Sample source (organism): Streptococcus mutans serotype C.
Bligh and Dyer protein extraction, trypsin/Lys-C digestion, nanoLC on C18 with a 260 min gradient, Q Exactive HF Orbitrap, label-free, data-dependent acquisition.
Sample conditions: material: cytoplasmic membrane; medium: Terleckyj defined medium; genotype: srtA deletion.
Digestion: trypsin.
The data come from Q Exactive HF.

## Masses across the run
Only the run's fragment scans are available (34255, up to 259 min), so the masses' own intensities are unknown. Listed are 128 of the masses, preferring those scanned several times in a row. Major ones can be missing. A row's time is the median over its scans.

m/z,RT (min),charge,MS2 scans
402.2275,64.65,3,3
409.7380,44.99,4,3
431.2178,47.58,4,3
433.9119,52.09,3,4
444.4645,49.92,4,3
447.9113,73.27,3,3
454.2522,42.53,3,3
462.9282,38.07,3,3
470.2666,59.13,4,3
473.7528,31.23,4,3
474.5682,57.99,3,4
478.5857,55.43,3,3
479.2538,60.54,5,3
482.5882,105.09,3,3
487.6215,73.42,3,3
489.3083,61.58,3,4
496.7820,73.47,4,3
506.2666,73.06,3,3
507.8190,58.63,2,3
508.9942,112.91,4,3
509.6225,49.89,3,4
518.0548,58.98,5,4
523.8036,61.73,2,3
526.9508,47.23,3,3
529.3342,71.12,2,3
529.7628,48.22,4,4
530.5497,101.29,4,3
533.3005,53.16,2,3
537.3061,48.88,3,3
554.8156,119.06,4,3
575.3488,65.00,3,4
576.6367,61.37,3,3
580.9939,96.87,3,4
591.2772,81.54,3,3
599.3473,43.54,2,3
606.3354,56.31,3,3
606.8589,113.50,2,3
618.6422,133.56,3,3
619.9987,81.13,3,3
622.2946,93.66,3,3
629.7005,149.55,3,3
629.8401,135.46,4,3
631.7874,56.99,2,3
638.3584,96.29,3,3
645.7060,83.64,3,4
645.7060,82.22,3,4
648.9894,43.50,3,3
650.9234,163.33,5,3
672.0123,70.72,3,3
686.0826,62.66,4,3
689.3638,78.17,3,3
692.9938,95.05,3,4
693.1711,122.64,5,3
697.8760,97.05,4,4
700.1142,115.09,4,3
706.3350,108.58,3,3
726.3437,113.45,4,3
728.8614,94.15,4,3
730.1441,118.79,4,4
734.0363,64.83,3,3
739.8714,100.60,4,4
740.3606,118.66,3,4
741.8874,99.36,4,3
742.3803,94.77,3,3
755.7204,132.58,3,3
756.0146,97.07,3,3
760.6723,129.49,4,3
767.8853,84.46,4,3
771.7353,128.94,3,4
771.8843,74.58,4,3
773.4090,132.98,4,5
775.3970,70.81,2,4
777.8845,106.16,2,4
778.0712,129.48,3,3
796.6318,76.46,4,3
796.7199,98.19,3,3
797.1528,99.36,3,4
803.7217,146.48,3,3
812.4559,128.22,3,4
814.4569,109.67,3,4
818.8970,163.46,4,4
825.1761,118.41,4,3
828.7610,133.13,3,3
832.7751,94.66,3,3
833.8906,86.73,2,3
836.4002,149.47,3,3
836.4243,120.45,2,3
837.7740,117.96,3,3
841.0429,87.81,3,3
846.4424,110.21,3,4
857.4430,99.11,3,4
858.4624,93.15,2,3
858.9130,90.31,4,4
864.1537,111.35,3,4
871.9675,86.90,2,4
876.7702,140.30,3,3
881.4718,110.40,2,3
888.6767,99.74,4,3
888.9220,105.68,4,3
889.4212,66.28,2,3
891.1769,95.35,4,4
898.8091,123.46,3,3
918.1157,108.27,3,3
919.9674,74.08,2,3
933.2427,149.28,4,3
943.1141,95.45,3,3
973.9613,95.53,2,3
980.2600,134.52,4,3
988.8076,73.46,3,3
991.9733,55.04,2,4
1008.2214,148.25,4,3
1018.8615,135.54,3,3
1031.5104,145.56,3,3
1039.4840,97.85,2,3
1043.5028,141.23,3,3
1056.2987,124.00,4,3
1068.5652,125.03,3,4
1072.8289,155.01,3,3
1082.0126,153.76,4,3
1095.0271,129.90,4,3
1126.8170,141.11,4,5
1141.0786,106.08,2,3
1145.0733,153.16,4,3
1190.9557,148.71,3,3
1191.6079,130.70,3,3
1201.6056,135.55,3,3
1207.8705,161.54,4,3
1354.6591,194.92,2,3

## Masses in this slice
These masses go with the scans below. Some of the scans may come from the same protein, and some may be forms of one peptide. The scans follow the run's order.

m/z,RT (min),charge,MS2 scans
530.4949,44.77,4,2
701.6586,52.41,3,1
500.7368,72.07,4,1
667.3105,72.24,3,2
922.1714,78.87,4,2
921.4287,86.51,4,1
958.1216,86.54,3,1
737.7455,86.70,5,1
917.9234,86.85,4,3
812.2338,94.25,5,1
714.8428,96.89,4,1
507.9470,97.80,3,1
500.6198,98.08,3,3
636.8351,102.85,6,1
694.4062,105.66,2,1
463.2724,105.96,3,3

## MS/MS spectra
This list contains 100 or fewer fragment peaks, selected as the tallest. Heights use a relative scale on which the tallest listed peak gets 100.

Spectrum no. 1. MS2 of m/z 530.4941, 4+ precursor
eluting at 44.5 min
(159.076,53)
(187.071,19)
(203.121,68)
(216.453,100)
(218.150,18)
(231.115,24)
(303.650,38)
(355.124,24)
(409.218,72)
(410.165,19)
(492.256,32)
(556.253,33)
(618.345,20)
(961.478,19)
ID: EGEGMVFKDRDEAVM[Oxidation]AYR
Confidence: 60%
Competing matches: none
From: DNA-directed RNA polymerase subunit beta' (rpoC, Q8DS47), if the peptide is right
Assigned peaks:
409.218 → y3
556.253 → y4
187.071 → b2
492.256 → y4-CH4SO
355.124 → b4-H2O
159.076 → a2

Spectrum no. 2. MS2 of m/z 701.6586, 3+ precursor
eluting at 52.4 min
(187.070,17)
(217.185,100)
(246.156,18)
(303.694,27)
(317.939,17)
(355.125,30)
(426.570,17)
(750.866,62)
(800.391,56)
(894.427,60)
ID: EGEGMVFKDRDEAVMAYR
Confidence: 60%
Competing matches: none
From: DNA-directed RNA polymerase subunit beta' (rpoC, Q8DS47), if the peptide is right
Assigned peaks:
750.866 → y12++
800.391 → y13++
894.427 → y15++
187.070 → b2
355.125 → b4-H2O

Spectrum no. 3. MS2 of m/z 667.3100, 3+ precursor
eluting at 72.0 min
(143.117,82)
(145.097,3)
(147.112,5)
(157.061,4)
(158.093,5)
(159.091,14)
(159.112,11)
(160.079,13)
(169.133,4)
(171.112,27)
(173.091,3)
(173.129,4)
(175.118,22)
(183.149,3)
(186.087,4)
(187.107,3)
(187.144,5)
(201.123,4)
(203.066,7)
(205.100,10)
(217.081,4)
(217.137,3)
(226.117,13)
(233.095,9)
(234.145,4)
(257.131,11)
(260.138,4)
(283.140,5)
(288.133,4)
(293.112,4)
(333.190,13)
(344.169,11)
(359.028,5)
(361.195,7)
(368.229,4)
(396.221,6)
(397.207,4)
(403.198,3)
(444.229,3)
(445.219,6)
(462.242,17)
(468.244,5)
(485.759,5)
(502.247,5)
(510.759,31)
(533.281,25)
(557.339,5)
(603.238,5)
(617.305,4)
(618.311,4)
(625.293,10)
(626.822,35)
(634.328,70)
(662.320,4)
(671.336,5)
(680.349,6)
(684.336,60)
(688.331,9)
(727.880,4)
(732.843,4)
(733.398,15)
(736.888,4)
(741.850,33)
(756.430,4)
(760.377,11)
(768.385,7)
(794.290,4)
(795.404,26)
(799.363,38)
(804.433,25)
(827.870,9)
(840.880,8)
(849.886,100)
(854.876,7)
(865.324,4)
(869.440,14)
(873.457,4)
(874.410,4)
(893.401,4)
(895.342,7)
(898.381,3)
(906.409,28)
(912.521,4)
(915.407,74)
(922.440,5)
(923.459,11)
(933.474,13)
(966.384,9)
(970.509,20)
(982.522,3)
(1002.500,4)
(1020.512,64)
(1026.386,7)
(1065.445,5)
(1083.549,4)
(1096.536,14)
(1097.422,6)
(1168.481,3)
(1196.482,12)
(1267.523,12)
ID: GLMTDDDRYEAVTATWR
Confidence: 99%
Competing matches: none
From: DNA-directed RNA polymerase subunit beta' (rpoC, Q8DS47)
Assigned peaks:
175.118 → y1
361.195 → y2
462.242 → y3
533.281 → y4
634.328 → y5
733.398 → y6
804.433 → y7
933.474 → y8
1096.536 → y9
626.822 → y10++
684.336 → y11++
741.850 → y12++
799.363 → y13++
849.886 → y14++
915.407 → y15++
171.112 → b2
403.198 → b4
1196.482 → b10
1267.523 → b11
158.093 → y1-NH3
344.169 → y2-NH3
444.229 → y3-H2O
445.219 → y3-NH3
617.305 → y5-NH3
618.311 → y10-NH3++
732.843 → y12-H2O++
840.880 → y14-H2O++
906.409 → y15-H2O++
143.117 → a2
145.097 → internal-TA-CO
173.091 → internal-TA
173.129 → internal-VT-CO
201.123 → internal-VT
205.100 → internal-MT-CO
217.081 → internal-TD
233.095 → internal-MT
260.138 → internal-TW-CO
288.133 → internal-TW
293.112 → internal-YE
159.091 → imm(W)

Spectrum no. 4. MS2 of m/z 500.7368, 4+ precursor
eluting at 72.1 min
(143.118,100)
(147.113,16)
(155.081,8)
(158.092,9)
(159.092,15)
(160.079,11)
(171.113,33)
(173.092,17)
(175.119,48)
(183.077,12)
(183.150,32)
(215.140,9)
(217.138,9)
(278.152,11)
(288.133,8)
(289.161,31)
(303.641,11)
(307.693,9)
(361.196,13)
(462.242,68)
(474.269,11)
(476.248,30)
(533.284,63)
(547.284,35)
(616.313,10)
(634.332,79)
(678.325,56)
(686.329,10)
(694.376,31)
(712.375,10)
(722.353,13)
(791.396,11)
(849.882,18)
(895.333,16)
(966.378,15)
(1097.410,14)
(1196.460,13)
Same neutral mass as scan 3, at another charge and at about the same time. Shared peaks include scan 3's b2, y1, y2, y3, y4 and y5.
ID: GLMTDDDRYEAVTATWR
Confidence: 90%
Competing matches: none
From: DNA-directed RNA polymerase subunit beta' (rpoC, Q8DS47)
Assigned peaks:
175.119 → y1
361.196 → y2
462.242 → y3
533.284 → y4
634.332 → y5
171.113 → b2
158.092 → y1-NH3
143.118 → a2
155.081 → internal-TA-H2O
173.092 → internal-TA
288.133 → internal-TW
159.092 → imm(W)

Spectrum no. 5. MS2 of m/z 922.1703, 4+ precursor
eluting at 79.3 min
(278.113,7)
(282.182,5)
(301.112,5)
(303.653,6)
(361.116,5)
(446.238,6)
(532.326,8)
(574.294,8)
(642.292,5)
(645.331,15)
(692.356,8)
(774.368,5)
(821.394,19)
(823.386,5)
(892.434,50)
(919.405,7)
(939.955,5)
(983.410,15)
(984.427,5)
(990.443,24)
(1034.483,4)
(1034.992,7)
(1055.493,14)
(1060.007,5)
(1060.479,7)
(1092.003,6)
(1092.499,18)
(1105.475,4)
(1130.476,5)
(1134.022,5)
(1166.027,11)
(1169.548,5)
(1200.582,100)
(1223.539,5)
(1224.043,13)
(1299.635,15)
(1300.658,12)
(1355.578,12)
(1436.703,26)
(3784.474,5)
ID: LHPLAC[Carbamidomethyl]EAYNADFDGDQ[Deamidated]M[Oxidation]AIHVPLSEEAQAEAR
Confidence: 70%
Competing matches: LHPLAC[Carbamidomethyl]EAYNADFDGDQM[Oxidation]AIHVPLSEEAQAEAR at M+1 15%
A deamidated peptide is hard to tell from a heavier isotope of the unmodified one.
From: DNA-directed RNA polymerase subunit beta' (rpoC, Q8DS47)
Assigned peaks for the leading candidate:
446.238 → y4
574.294 → y5
645.331 → y6
774.368 → y7
990.443 → y9
1200.582 → y11
1299.635 → y12
1436.703 → y13
1034.992 → y19++
1092.499 → y20++
1166.027 → y21++
1223.539 → y22++
532.326 → b5
692.356 → b6
821.394 → b7
892.434 → b8
1055.493 → b9
1169.548 → b10
939.955 → y17-H2O++
278.113 → internal-YN
282.182 → internal-PLA
301.112 → internal-NAD
361.116 → internal-AC[Carbamidomethyl]E
642.292 → internal-PLAC[Carbamidomethyl]EA
1224.043 → y22++ isotope

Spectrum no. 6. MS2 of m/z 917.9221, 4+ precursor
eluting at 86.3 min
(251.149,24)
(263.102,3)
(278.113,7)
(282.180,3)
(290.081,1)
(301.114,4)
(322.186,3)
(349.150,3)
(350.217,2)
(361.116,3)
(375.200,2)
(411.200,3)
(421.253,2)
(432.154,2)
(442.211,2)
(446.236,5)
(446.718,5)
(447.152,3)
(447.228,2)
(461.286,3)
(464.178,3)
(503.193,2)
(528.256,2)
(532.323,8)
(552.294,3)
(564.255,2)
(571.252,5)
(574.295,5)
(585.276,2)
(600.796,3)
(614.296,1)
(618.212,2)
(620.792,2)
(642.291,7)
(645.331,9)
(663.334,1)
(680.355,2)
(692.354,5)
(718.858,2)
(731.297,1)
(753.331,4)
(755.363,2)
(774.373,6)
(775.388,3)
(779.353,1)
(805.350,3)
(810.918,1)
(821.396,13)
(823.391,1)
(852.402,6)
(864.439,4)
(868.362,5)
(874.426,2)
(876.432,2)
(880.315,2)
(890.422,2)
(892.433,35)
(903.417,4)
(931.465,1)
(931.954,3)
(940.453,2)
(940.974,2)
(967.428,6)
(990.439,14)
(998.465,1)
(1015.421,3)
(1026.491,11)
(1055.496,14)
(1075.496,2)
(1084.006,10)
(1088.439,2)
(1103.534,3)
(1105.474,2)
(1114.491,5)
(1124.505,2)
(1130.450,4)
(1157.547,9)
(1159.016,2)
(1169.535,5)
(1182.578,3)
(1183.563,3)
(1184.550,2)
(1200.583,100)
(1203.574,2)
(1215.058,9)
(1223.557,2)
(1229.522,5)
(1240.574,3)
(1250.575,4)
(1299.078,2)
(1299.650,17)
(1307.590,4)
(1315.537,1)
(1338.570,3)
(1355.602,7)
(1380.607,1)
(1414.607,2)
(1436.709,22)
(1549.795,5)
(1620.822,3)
ID: LHPLAC[Carbamidomethyl]EAYNADFDGDQMAIHVPLSEEAQAEAR
Confidence: 99%
Competing matches: none
From: DNA-directed RNA polymerase subunit beta' (rpoC, Q8DS47)
Assigned peaks:
375.200 → y3
446.236 → y4
574.295 → y5
645.331 → y6
774.373 → y7
903.417 → y8
990.439 → y9
1103.534 → y10
1200.583 → y11
600.796 → y11++
1299.650 → y12
1436.709 → y13
718.858 → y13++
1549.795 → y14
1620.822 → y15
810.918 → y15++
876.432 → y16++
1026.491 → y19++
1084.006 → y20++
1157.547 → y21++
1215.058 → y22++
1250.575 → y23++
1307.590 → y24++
251.149 → b2
461.286 → b4
532.323 → b5
692.354 → b6
821.396 → b7
411.200 → b7++
892.433 → b8
446.718 → b8++
1055.496 → b9
528.256 → b9++
1169.535 → b10
585.276 → b10++
1240.574 → b11
620.792 → b11++
1355.602 → b12
1182.578 → y11-H2O
1183.563 → y11-NH3
931.465 → y17-H2O++
931.954 → y17-NH3++
1075.496 → y20-NH3++
1299.078 → y24-NH3++
1380.607 → y25-NH3++
874.426 → b8-H2O
1223.557 → b11-NH3
1338.570 → b12-NH3
864.439 → a8
263.102 → internal-DF
278.113 → internal-YN
282.180 → internal-PLA
290.081 → internal-C[Carbamidomethyl]E
301.114 → internal-NAD
322.186 → internal-AIH
349.150 → internal-AYN
350.217 → internal-IHV
361.116 → internal-AC[Carbamidomethyl]E
421.253 → internal-AIHV
432.154 → internal-AC[Carbamidomethyl]EA
442.211 → internal-PLAC[Carbamidomethyl]
464.178 → internal-YNAD
571.252 → internal-PLAC[Carbamidomethyl]E
642.291 → internal-PLAC[Carbamidomethyl]EA

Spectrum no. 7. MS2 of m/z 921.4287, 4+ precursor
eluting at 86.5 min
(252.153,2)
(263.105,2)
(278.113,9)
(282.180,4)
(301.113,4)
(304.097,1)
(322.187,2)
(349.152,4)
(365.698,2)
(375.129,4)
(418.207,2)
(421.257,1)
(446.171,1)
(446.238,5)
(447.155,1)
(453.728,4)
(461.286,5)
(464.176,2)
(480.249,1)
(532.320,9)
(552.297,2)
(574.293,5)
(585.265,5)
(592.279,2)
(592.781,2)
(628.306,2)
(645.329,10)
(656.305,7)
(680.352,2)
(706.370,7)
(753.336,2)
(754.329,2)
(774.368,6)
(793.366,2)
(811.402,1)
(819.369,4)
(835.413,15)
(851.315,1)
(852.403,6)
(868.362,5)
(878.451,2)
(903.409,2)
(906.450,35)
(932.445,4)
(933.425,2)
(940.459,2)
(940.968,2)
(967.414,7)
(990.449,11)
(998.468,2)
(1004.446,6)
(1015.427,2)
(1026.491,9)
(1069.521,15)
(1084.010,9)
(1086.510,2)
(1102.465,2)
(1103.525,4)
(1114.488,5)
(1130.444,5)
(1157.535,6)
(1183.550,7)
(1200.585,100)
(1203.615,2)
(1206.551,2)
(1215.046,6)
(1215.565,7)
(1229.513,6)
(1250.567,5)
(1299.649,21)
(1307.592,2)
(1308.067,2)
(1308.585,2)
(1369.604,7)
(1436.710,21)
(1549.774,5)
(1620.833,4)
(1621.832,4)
Against scan 6, this peptide measures about 14.03 Da heavier. Shared peaks include that scan's y14, y15, y19++, y20++, y21++, y22++, y23++ and y24++. Moved by the same mass, divided by the ion's charge: scan 6's b6 to 706.370, b7 to 835.413, b7++ to 418.207, b8 to 906.450, b8++ to 453.728.
ID: LHPLAC[Propionamide]EAYNADFDGDQMAIHVPLSEEAQAEAR
Confidence: 70%
Competing matches: none
From: DNA-directed RNA polymerase subunit beta' (rpoC, Q8DS47), if the peptide is right
Assigned peaks:
446.238 → y4
574.293 → y5
645.329 → y6
774.368 → y7
903.409 → y8
990.449 → y9
1103.525 → y10
1200.585 → y11
1299.649 → y12
1436.710 → y13
1549.774 → y14
1620.833 → y15
940.459 → y17++
1026.491 → y19++
1084.010 → y20++
1157.535 → y21++
1215.046 → y22++
1250.567 → y23++
1307.592 → y24++
461.286 → b4
532.320 → b5
706.370 → b6
835.413 → b7
418.207 → b7++
906.450 → b8
453.728 → b8++
1069.521 → b9
1183.550 → b10
592.279 → b10++
1369.604 → b12
628.306 → y6-NH3
1086.510 → y10-NH3
1206.551 → y22-NH3++
878.451 → a8
278.113 → internal-YN
282.180 → internal-PLA
301.113 → internal-NAD
304.097 → internal-C[Propionamide]E
322.187 → internal-AIH
349.152 → internal-AYN
375.129 → internal-AC[Propionamide]E
421.257 → internal-AIHV
446.171 → internal-AC[Propionamide]EA
464.176 → internal-YNAD
585.265 → internal-PLAC[Propionamide]E
656.305 → internal-PLAC[Propionamide]EA
592.781 → b10++ isotope
940.968 → y17++ isotope
1621.832 → y15 isotope

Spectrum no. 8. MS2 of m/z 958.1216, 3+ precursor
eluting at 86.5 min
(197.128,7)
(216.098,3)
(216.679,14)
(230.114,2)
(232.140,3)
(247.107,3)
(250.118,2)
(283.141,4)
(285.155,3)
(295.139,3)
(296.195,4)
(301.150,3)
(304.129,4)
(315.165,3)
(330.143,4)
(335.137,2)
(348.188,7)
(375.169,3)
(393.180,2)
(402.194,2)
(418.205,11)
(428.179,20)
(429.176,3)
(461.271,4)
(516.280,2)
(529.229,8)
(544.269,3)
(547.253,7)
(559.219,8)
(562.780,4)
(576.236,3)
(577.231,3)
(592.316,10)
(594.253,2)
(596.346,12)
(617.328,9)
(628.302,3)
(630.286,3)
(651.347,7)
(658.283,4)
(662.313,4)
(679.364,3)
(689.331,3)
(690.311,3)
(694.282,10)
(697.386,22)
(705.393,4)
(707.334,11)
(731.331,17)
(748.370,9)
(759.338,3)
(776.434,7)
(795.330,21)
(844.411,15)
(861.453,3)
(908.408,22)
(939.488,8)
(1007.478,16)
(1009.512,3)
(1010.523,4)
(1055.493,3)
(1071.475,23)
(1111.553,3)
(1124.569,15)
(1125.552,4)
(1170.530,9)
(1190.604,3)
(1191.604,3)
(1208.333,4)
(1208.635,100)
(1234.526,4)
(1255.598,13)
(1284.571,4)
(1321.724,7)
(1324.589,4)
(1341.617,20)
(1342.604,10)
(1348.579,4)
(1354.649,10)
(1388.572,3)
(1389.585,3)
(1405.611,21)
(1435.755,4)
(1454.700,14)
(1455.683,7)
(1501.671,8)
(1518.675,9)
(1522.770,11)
ID: DGKPVVTPSQDMVLGNYYLTM[Oxidation]EGADR
Confidence: 99%
Competing matches: none
From: DNA-directed RNA polymerase subunit beta' (rpoC, Q8DS47)
Assigned peaks:
418.205 → y4
547.253 → y5
694.282 → y6
795.330 → y7
908.408 → y8
1071.475 → y9
1234.526 → y10
1348.579 → y11
1405.611 → y12
1518.675 → y13
301.150 → b3
596.346 → b6
697.386 → b7
1009.512 → b10
1124.569 → b11
562.780 → b11++
1255.598 → b12
628.302 → b12++
1354.649 → b13
529.229 → y5-H2O
630.286 → y6-CH4SO
731.331 → y7-CH4SO
844.411 → y8-CH4SO
1007.478 → y9-CH4SO
1388.572 → y12-NH3
1501.671 → y13-NH3
283.141 → b3-H2O
679.364 → b7-H2O
776.434 → b8-H2O
285.155 → internal-LGN
296.195 → internal-PVV
335.137 → internal-GNY
428.179 → internal-PSQD
559.219 → internal-PSQDM
658.283 → internal-PSQDMV
1389.585 → y12-NH3 isotope
Probably mixed in: YTQSNIPTAYALMLSNK (2+), giving y3 348.188, y4 461.271, y5 592.316, b5 594.253, y6 705.393, b6 707.334, y11 1208.635, y12 1321.724, y13 1435.755, b13 1454.700

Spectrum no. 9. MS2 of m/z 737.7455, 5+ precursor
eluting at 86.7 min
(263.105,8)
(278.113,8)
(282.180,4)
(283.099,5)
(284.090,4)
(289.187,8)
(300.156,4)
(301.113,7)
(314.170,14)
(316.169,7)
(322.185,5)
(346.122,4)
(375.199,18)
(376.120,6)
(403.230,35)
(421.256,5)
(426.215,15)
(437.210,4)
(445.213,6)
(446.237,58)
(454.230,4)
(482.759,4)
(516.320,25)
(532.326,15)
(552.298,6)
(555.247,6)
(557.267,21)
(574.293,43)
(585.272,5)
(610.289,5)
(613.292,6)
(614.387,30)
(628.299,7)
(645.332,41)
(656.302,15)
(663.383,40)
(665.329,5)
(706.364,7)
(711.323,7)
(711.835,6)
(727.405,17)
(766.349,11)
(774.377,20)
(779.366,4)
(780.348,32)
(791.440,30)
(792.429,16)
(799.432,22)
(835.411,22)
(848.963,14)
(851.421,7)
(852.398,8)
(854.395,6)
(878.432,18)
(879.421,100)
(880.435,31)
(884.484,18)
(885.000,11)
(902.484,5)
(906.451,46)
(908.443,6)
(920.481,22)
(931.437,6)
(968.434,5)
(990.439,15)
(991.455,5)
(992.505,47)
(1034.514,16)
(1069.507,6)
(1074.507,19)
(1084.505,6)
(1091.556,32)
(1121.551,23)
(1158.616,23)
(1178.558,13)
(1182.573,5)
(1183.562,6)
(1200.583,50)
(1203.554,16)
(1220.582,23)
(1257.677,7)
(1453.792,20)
Relative to scan 6, this peptide measures about 16.03 Da heavier. Shared peaks include that scan's b10++, y3, y4, y5, y6, y7, y9 and y11.
ID: LHPLAC[Carbamidomethyl]EAYNADFDGDQM[Oxidation]AIHVPLSEEAQAEAR
Confidence: 90%
Competing matches: none
From: DNA-directed RNA polymerase subunit beta' (rpoC, Q8DS47)
Assigned peaks:
375.199 → y3
446.237 → y4
574.293 → y5
645.332 → y6
774.377 → y7
990.439 → y9
1200.583 → y11
532.326 → b5
585.272 → b10++
557.267 → y5-NH3
628.299 → y6-NH3
314.170 → y6-H2O++
1182.573 → y11-H2O
1183.562 → y11-NH3
282.180 → internal-PLA
301.113 → internal-NAD
322.185 → internal-AIH
346.122 → internal-SEE
421.256 → internal-AIHV
Probably mixed in: AMLEAVGSPVVMENGIPELKK (3+), giving b3 316.169, b4 445.213, y5 614.387, y10 1158.616

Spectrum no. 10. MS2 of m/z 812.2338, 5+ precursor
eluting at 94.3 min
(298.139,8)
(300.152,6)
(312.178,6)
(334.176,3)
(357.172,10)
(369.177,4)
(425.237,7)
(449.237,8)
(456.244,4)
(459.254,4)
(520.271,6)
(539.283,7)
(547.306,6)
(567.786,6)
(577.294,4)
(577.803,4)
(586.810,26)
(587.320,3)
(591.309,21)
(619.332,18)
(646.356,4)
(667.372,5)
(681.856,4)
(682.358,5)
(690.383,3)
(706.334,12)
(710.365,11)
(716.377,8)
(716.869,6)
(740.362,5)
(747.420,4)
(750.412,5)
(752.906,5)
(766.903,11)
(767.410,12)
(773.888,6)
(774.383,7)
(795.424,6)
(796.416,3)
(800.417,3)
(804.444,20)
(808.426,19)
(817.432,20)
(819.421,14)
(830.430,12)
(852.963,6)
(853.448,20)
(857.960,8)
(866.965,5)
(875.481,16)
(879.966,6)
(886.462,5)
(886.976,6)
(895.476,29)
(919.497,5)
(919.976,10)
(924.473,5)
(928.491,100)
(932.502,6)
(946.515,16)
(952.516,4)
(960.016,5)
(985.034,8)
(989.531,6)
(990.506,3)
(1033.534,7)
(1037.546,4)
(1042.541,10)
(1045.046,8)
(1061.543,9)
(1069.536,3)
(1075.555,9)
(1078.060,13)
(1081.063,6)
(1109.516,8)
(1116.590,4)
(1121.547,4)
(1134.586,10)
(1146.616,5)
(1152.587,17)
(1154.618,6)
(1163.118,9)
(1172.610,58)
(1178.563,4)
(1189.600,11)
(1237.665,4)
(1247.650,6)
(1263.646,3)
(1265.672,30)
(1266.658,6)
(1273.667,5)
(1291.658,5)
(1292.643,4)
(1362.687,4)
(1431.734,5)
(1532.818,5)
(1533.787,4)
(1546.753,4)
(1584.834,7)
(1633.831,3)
ID: LKDLGYYHSTLAGLTVGIADIPVIDNKQEIIDAAHHR
Confidence: 99%
Competing matches: none
From: DNA-directed RNA polymerase subunit beta' (rpoC, Q8DS47)
Assigned peaks:
312.178 → y2
449.237 → y3
520.271 → y4
591.309 → y5
706.334 → y6
819.421 → y7
932.502 → y8
1061.543 → y9
1189.600 → y10
1431.734 → y12
716.377 → y12++
1546.753 → y13
773.888 → y13++
830.430 → y14++
879.966 → y15++
928.491 → y16++
619.332 → y16+++
985.034 → y17++
1042.541 → y18++
1078.060 → y19++
1134.586 → y20++
1163.118 → y21++
690.383 → b6
853.448 → b7
990.506 → b8
1178.563 → b10
1291.658 → b11
1362.687 → b12
681.856 → b12++
710.365 → b13++
1532.818 → b14
766.903 → b14++
1633.831 → b15
817.432 → b15++
866.965 → b16++
895.476 → b17++
1045.046 → b20++
919.497 → y16-H2O++
919.976 → y16-NH3++
1033.534 → y18-H2O++
1069.536 → y19-NH3++
1154.618 → y21-NH3++
1273.667 → b11-H2O
808.426 → b15-H2O++
857.960 → b16-H2O++
886.462 → b17-H2O++
886.976 → b17-NH3++
300.152 → internal-IAD
425.237 → internal-DIPV
539.283 → internal-PVIDN
667.372 → internal-PVIDNK
682.358 → b12++ isotope
767.410 → b14++ isotope
Probably mixed in: IYGYDKLPTTLPEAAGTVGELTK (3+), giving b3 334.176, y5 547.306, b6 740.362, y7 747.420, y8 804.444, y9 875.481, y10 946.515, y11 1075.555, b10 1152.587, y12 1172.610, b11 1265.672, y16 1584.834

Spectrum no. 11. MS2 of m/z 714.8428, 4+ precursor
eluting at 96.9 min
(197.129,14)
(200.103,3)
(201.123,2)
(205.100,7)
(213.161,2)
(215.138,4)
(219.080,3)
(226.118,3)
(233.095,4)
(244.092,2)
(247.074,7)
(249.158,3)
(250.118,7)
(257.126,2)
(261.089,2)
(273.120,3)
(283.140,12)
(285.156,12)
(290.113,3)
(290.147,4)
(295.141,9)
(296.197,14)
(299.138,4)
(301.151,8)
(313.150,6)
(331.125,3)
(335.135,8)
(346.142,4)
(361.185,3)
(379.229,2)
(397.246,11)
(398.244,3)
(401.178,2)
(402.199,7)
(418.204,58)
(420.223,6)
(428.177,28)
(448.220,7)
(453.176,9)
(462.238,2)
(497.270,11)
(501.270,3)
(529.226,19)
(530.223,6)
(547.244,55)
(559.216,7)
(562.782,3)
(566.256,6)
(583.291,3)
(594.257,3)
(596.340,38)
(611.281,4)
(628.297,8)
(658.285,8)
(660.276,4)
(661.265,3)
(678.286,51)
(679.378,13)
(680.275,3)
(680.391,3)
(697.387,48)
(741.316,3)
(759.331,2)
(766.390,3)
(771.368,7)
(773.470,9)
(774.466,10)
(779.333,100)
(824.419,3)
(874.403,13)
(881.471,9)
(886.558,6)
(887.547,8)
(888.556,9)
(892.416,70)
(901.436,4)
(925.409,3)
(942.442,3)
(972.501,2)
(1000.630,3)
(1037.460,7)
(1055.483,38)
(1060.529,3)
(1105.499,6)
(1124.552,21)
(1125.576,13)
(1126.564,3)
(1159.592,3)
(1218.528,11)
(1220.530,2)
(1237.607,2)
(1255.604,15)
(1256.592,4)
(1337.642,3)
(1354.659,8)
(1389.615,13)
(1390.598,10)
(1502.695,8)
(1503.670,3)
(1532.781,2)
Relative to scan 8, the neutral mass is about 16.00 Da lighter. Shared peaks include scan 8's b7, b11, b11++, b12, b12++, b13, y4 and y5. Moved by the same mass: that scan's y6 to 678.286, y7 to 779.333, y8 to 892.416, y9 to 1055.483, y10 to 1218.528.
ID: DGKPVVTPSQDMVLGNYYLTMEGADR
Confidence: 99%
Competing matches: none
From: DNA-directed RNA polymerase subunit beta' (rpoC, Q8DS47)
Assigned peaks:
290.147 → y2
361.185 → y3
418.204 → y4
547.244 → y5
678.286 → y6
779.333 → y7
892.416 → y8
1055.483 → y9
1218.528 → y10
1389.615 → y12
1502.695 → y13
301.151 → b3
497.270 → b5
596.340 → b6
697.387 → b7
881.471 → b9
1124.552 → b11
562.782 → b11++
1255.604 → b12
628.297 → b12++
1354.659 → b13
901.436 → b17++
273.120 → y2-NH3
401.178 → y4-NH3
529.226 → y5-H2O
530.223 → y5-NH3
660.276 → y6-H2O
661.265 → y6-NH3
874.403 → y8-H2O
1037.460 → y9-H2O
658.285 → y11-NH3++
283.140 → b3-H2O
679.378 → b7-H2O
1337.642 → b13-NH3
197.129 → internal-PV
201.123 → internal-VT
205.100 → internal-TM-CO
213.161 → internal-VL
215.138 → internal-LT
219.080 → internal-DM-CO
233.095 → internal-TM
244.092 → internal-QD
247.074 → internal-DM
261.089 → internal-ME
285.156 → internal-LGN
295.141 → internal-PSQ-H2O
296.197 → internal-PVV
313.150 → internal-PSQ
331.125 → internal-SQD
335.135 → internal-GNY
346.142 → internal-DMV
397.246 → internal-PVVT
428.177 → internal-PSQD
448.220 → internal-LGNY
559.216 → internal-PSQDM

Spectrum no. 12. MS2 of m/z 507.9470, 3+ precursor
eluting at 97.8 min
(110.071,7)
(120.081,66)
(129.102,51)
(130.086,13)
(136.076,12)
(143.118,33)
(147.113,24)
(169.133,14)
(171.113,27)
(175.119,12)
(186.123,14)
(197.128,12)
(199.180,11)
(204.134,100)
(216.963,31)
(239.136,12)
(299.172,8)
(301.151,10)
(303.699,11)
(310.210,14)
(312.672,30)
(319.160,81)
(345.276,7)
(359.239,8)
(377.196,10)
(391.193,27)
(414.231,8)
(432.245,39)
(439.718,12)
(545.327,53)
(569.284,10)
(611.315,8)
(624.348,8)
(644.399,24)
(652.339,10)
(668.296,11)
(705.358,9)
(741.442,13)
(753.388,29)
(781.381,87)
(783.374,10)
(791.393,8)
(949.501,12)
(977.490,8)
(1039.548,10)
ID: LGIQAFEPVLIDGK + a sodium ion in place of a proton (+21.982 Da) (site open)
Confidence: 90%
Competing matches: none
From: DNA-directed RNA polymerase subunit beta' (rpoC, Q8DS47)
Assigned peaks:
147.113 → y1
204.134 → y2
319.160 → y3
432.245 → y4
545.327 → y5
644.399 → y6
741.442 → y7
1039.548 → y9
171.113 → b2
781.381 → b7
129.102 → y1-H2O
130.086 → y1-NH3
186.123 → y2-H2O
301.151 → y3-H2O
414.231 → y4-H2O
611.315 → y11-NH3++
143.118 → a2
753.388 → a7
169.133 → internal-PV-CO
197.128 → internal-PV
299.172 → internal-GIQ
310.210 → internal-PVL
120.081 → imm(F)

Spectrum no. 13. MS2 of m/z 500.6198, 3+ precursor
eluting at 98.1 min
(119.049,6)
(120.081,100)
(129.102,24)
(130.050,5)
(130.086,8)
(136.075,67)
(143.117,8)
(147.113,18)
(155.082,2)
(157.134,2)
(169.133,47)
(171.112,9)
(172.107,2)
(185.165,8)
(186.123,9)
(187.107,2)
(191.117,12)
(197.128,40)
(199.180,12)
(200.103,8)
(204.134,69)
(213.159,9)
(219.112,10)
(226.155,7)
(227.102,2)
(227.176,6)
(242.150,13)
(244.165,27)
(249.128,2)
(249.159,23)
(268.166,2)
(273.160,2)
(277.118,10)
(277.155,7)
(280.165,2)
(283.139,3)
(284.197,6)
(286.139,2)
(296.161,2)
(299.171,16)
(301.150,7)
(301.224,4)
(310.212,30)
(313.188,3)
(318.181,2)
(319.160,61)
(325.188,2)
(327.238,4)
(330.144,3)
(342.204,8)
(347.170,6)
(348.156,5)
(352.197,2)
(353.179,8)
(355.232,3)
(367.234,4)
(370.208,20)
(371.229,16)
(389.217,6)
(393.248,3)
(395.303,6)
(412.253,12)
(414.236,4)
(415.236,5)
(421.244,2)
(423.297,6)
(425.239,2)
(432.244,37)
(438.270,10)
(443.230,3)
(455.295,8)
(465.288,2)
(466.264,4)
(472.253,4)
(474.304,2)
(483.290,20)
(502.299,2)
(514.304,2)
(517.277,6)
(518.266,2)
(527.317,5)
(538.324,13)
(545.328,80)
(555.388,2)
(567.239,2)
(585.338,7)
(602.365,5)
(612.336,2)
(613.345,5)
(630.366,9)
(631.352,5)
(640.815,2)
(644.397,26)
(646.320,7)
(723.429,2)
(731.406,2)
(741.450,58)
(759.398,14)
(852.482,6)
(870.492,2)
Against scan 12, this peptide measures about 21.98 Da lighter. Shared peaks include that scan's b2, y1, y2, y3, y4, y5, y6 and y7. Shifted by that mass: that scan's b7 to 759.398.
ID: LGIQAFEPVLIDGK
Confidence: 99%
Competing matches: none
From: DNA-directed RNA polymerase subunit beta' (rpoC, Q8DS47)
Assigned peaks:
147.113 → y1
204.134 → y2
319.160 → y3
432.244 → y4
545.328 → y5
644.397 → y6
741.450 → y7
371.229 → y7++
870.492 → y8
171.112 → b2
284.197 → b3
412.253 → b4
483.290 → b5
630.366 → b6
759.398 → b7
129.102 → y1-H2O
130.086 → y1-NH3
186.123 → y2-H2O
187.107 → y2-NH3
301.150 → y3-H2O
414.236 → y4-H2O
527.317 → y5-H2O
852.482 → y8-H2O
466.264 → b5-NH3
143.117 → a2
455.295 → a5
602.365 → a6
731.406 → a7
169.133 → internal-PV-CO
172.107 → internal-QA-CO
185.165 → internal-VL-CO
191.117 → internal-AF-CO
197.128 → internal-PV
199.180 → internal-LI-CO
200.103 → internal-QA
213.159 → internal-VL
219.112 → internal-AF
227.102 → internal-EP
227.176 → internal-LI
242.150 → internal-IQ
277.118 → internal-FE
286.139 → internal-IDG
299.171 → internal-GIQ
310.212 → internal-PVL
313.188 → internal-IQA
330.144 → internal-AFE-H2O
342.204 → internal-LID
347.170 → internal-QAF
348.156 → internal-AFE
370.208 → internal-GIQA
423.297 → internal-PVLI
538.324 → internal-PVLID
120.081 → imm(F)

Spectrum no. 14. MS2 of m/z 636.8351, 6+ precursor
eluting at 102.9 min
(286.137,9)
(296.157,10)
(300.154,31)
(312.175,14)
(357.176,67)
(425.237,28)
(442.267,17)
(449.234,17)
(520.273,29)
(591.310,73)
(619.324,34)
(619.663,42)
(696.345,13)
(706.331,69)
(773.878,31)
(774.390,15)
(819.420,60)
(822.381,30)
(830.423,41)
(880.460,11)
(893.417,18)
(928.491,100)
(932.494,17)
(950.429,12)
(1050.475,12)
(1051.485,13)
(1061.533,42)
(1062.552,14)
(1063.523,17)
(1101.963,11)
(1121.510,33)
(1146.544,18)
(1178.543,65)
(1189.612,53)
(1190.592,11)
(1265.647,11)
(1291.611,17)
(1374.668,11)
Compared with scan 10, this peptide measures about 241.17 Da lighter. Shared peaks include scan 10's y7, y8, y9, y10, y13++, y14++, y16++ and y16+++. Moved by the same mass: that scan's b11 to 1050.475 (b9 here), b12 to 1121.510 (b10 here).
ID: DLGYYHSTLAGLTVGIADIPVIDNKQEIIDAAHHR
Confidence: 99%
Competing matches: none
From: DNA-directed RNA polymerase subunit beta' (rpoC, Q8DS47)
Assigned peaks:
312.175 → y2
449.234 → y3
520.273 → y4
591.310 → y5
296.157 → y5++
706.331 → y6
819.420 → y7
932.494 → y8
1061.533 → y9
1189.612 → y10
773.878 → y13++
830.423 → y14++
928.491 → y16++
619.324 → y16+++
286.137 → b3
1050.475 → b9
1121.510 → b10
1178.543 → b11
1291.611 → b12
1374.668 → b13-H2O
300.154 → internal-IAD
357.176 → internal-GIAD
425.237 → internal-DIPV
619.663 → y16+++ isotope
1051.485 → b9 isotope

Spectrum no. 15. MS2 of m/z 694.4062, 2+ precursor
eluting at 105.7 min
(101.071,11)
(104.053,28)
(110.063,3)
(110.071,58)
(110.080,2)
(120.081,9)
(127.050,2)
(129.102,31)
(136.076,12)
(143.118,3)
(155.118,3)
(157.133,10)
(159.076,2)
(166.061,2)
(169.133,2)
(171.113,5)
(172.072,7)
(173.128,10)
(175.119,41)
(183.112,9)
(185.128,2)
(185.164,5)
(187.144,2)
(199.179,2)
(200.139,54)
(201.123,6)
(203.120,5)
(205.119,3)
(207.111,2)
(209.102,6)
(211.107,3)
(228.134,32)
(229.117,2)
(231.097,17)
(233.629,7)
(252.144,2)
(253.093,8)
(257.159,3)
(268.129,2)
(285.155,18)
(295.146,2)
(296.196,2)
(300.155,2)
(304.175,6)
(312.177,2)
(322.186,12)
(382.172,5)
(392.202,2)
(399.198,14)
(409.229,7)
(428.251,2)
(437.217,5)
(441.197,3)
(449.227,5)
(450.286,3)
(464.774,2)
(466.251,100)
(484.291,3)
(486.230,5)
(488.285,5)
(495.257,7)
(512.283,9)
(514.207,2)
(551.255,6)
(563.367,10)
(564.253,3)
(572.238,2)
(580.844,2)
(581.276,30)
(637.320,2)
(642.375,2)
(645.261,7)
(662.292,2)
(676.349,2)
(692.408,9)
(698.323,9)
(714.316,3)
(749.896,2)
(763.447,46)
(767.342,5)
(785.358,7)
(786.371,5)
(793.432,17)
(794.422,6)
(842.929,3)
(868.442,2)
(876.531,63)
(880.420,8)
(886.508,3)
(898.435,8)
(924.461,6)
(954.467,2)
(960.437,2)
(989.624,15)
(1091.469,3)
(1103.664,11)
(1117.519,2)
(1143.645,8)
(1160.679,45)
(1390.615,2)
ID: NLGNIIAEIFKR
Confidence: 98%
Competing matches: none
From: DNA-directed RNA polymerase subunit beta' (rpoC, Q8DS47)
Assigned peaks:
175.119 → y1
450.286 → y3
563.367 → y4
692.408 → y5
763.447 → y6
876.531 → y7
989.624 → y8
1103.664 → y9
1160.679 → y10
580.844 → y10++
228.134 → b2
285.155 → b3
399.198 → b4
512.283 → b5
1143.645 → y10-NH3
211.107 → b2-NH3
268.129 → b3-NH3
382.172 → b4-NH3
495.257 → b5-NH3
200.139 → a2
257.159 → a3
484.291 → a5
143.118 → internal-LG-CO
171.113 → internal-LG
172.072 → internal-GN
120.081 → imm(F)
Probably mixed in: ALHDNFSIKEGLMTTIHAYTGDQMVLDGPHR (5+), giving b2 185.128, y2 312.177, b3 322.186, y3 409.229, b4 437.217, y4 466.251, b5 551.255, y5 581.276, b6 698.323, b7 785.358, y7 793.432

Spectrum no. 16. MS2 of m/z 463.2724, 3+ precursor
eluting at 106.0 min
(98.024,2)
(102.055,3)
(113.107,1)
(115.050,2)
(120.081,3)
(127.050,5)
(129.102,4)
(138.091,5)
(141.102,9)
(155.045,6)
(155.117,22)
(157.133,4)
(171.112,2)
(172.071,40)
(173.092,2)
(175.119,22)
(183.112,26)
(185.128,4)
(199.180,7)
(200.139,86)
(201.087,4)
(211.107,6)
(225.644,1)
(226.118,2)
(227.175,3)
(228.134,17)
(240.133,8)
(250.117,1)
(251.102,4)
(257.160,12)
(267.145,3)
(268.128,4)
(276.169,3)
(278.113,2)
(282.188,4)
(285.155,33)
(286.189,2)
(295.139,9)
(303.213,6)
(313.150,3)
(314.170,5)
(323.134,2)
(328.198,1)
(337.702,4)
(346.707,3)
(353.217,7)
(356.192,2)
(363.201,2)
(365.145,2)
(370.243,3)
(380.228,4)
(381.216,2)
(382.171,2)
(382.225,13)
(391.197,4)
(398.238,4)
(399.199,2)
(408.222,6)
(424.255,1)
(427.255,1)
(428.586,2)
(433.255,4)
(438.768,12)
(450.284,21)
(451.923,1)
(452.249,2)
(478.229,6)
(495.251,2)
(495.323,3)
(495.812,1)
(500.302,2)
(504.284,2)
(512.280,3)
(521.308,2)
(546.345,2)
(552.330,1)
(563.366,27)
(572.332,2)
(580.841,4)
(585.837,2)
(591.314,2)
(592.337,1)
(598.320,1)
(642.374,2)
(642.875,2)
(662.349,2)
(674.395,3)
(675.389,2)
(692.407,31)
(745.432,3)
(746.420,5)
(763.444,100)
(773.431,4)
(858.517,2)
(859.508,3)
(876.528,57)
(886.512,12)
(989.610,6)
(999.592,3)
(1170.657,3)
Same neutral mass as scan 15, at another charge and at about the same time. The peaks in common include that scan's y1, y3, y4, y5, y6, y7, y8 and y10++.
ID: NLGNIIAEIFKR
Confidence: 99%
Competing matches: none
From: DNA-directed RNA polymerase subunit beta' (rpoC, Q8DS47)
Assigned peaks:
175.119 → y1
303.213 → y2
450.284 → y3
225.644 → y3++
563.366 → y4
282.188 → y4++
692.407 → y5
346.707 → y5++
763.444 → y6
382.225 → y6++
876.528 → y7
438.768 → y7++
989.610 → y8
552.330 → y9++
580.841 → y10++
228.134 → b2
285.155 → b3
399.199 → b4
512.280 → b5
286.189 → y2-NH3
433.255 → y3-NH3
674.395 → y5-H2O
337.702 → y5-H2O++
745.432 → y6-H2O
746.420 → y6-NH3
858.517 → y7-H2O
859.508 → y7-NH3
572.332 → y10-NH3++
211.107 → b2-NH3
267.145 → b3-H2O
268.128 → b3-NH3
382.171 → b4-NH3
495.251 → b5-NH3
200.139 → a2
257.160 → a3
157.133 → internal-IA-CO
171.112 → internal-LG
172.071 → internal-GN
173.092 → internal-AE-CO
185.128 → internal-IA
199.180 → internal-II-CO
201.087 → internal-AE
227.175 → internal-II
276.169 → internal-FK
314.170 → internal-IAE
398.238 → internal-LGNI
427.255 → internal-IIAE
102.055 → imm(E)
120.081 → imm(F)

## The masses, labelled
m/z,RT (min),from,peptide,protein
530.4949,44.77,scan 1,EGEGMVFKDRDEAVM[Oxidation]AYR (uncertain),"rpoC, if the peptide is right"
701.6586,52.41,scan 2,EGEGMVFKDRDEAVMAYR (uncertain),"rpoC, if the peptide is right"
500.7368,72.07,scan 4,GLMTDDDRYEAVTATWR,rpoC
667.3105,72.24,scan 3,GLMTDDDRYEAVTATWR,rpoC
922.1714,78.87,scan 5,LHPLAC[Carbamidomethyl]EAYNADFDGDQ[Deamidated]M[Oxidation]AIHVPLSEEAQAEAR (uncertain),rpoC
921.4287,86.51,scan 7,LHPLAC[Propionamide]EAYNADFDGDQMAIHVPLSEEAQAEAR (uncertain),"rpoC, if the peptide is right"
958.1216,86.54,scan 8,DGKPVVTPSQDMVLGNYYLTM[Oxidation]EGADR,rpoC
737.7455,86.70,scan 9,LHPLAC[Carbamidomethyl]EAYNADFDGDQM[Oxidation]AIHVPLSEEAQAEAR,rpoC
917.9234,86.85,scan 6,LHPLAC[Carbamidomethyl]EAYNADFDGDQMAIHVPLSEEAQAEAR,rpoC
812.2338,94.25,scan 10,LKDLGYYHSTLAGLTVGIADIPVIDNKQEIIDAAHHR,rpoC
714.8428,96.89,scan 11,DGKPVVTPSQDMVLGNYYLTMEGADR,rpoC
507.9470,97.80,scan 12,LGIQAFEPVLIDGK with a sodium ion in place of a proton (+21.982 Da) (unlocalised),rpoC
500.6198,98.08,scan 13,LGIQAFEPVLIDGK,rpoC
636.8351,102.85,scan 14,DLGYYHSTLAGLTVGIADIPVIDNKQEIIDAAHHR,rpoC
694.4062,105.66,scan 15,NLGNIIAEIFKR,rpoC
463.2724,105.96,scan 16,NLGNIIAEIFKR,rpoC

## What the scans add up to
- Scans 3, 4, 5, 6, 8, 9, 10, 11, 12, 13, 14, 15 and 16: 7 peptides of DNA-directed RNA polymerase subunit beta' (rpoC, Q8DS47). These scans cover residues 422-435, 439-471, 485-510, 620-631, 644-680 and 691-707 of its 1209 residues. Scans 1, 2 and 7 may belong here too.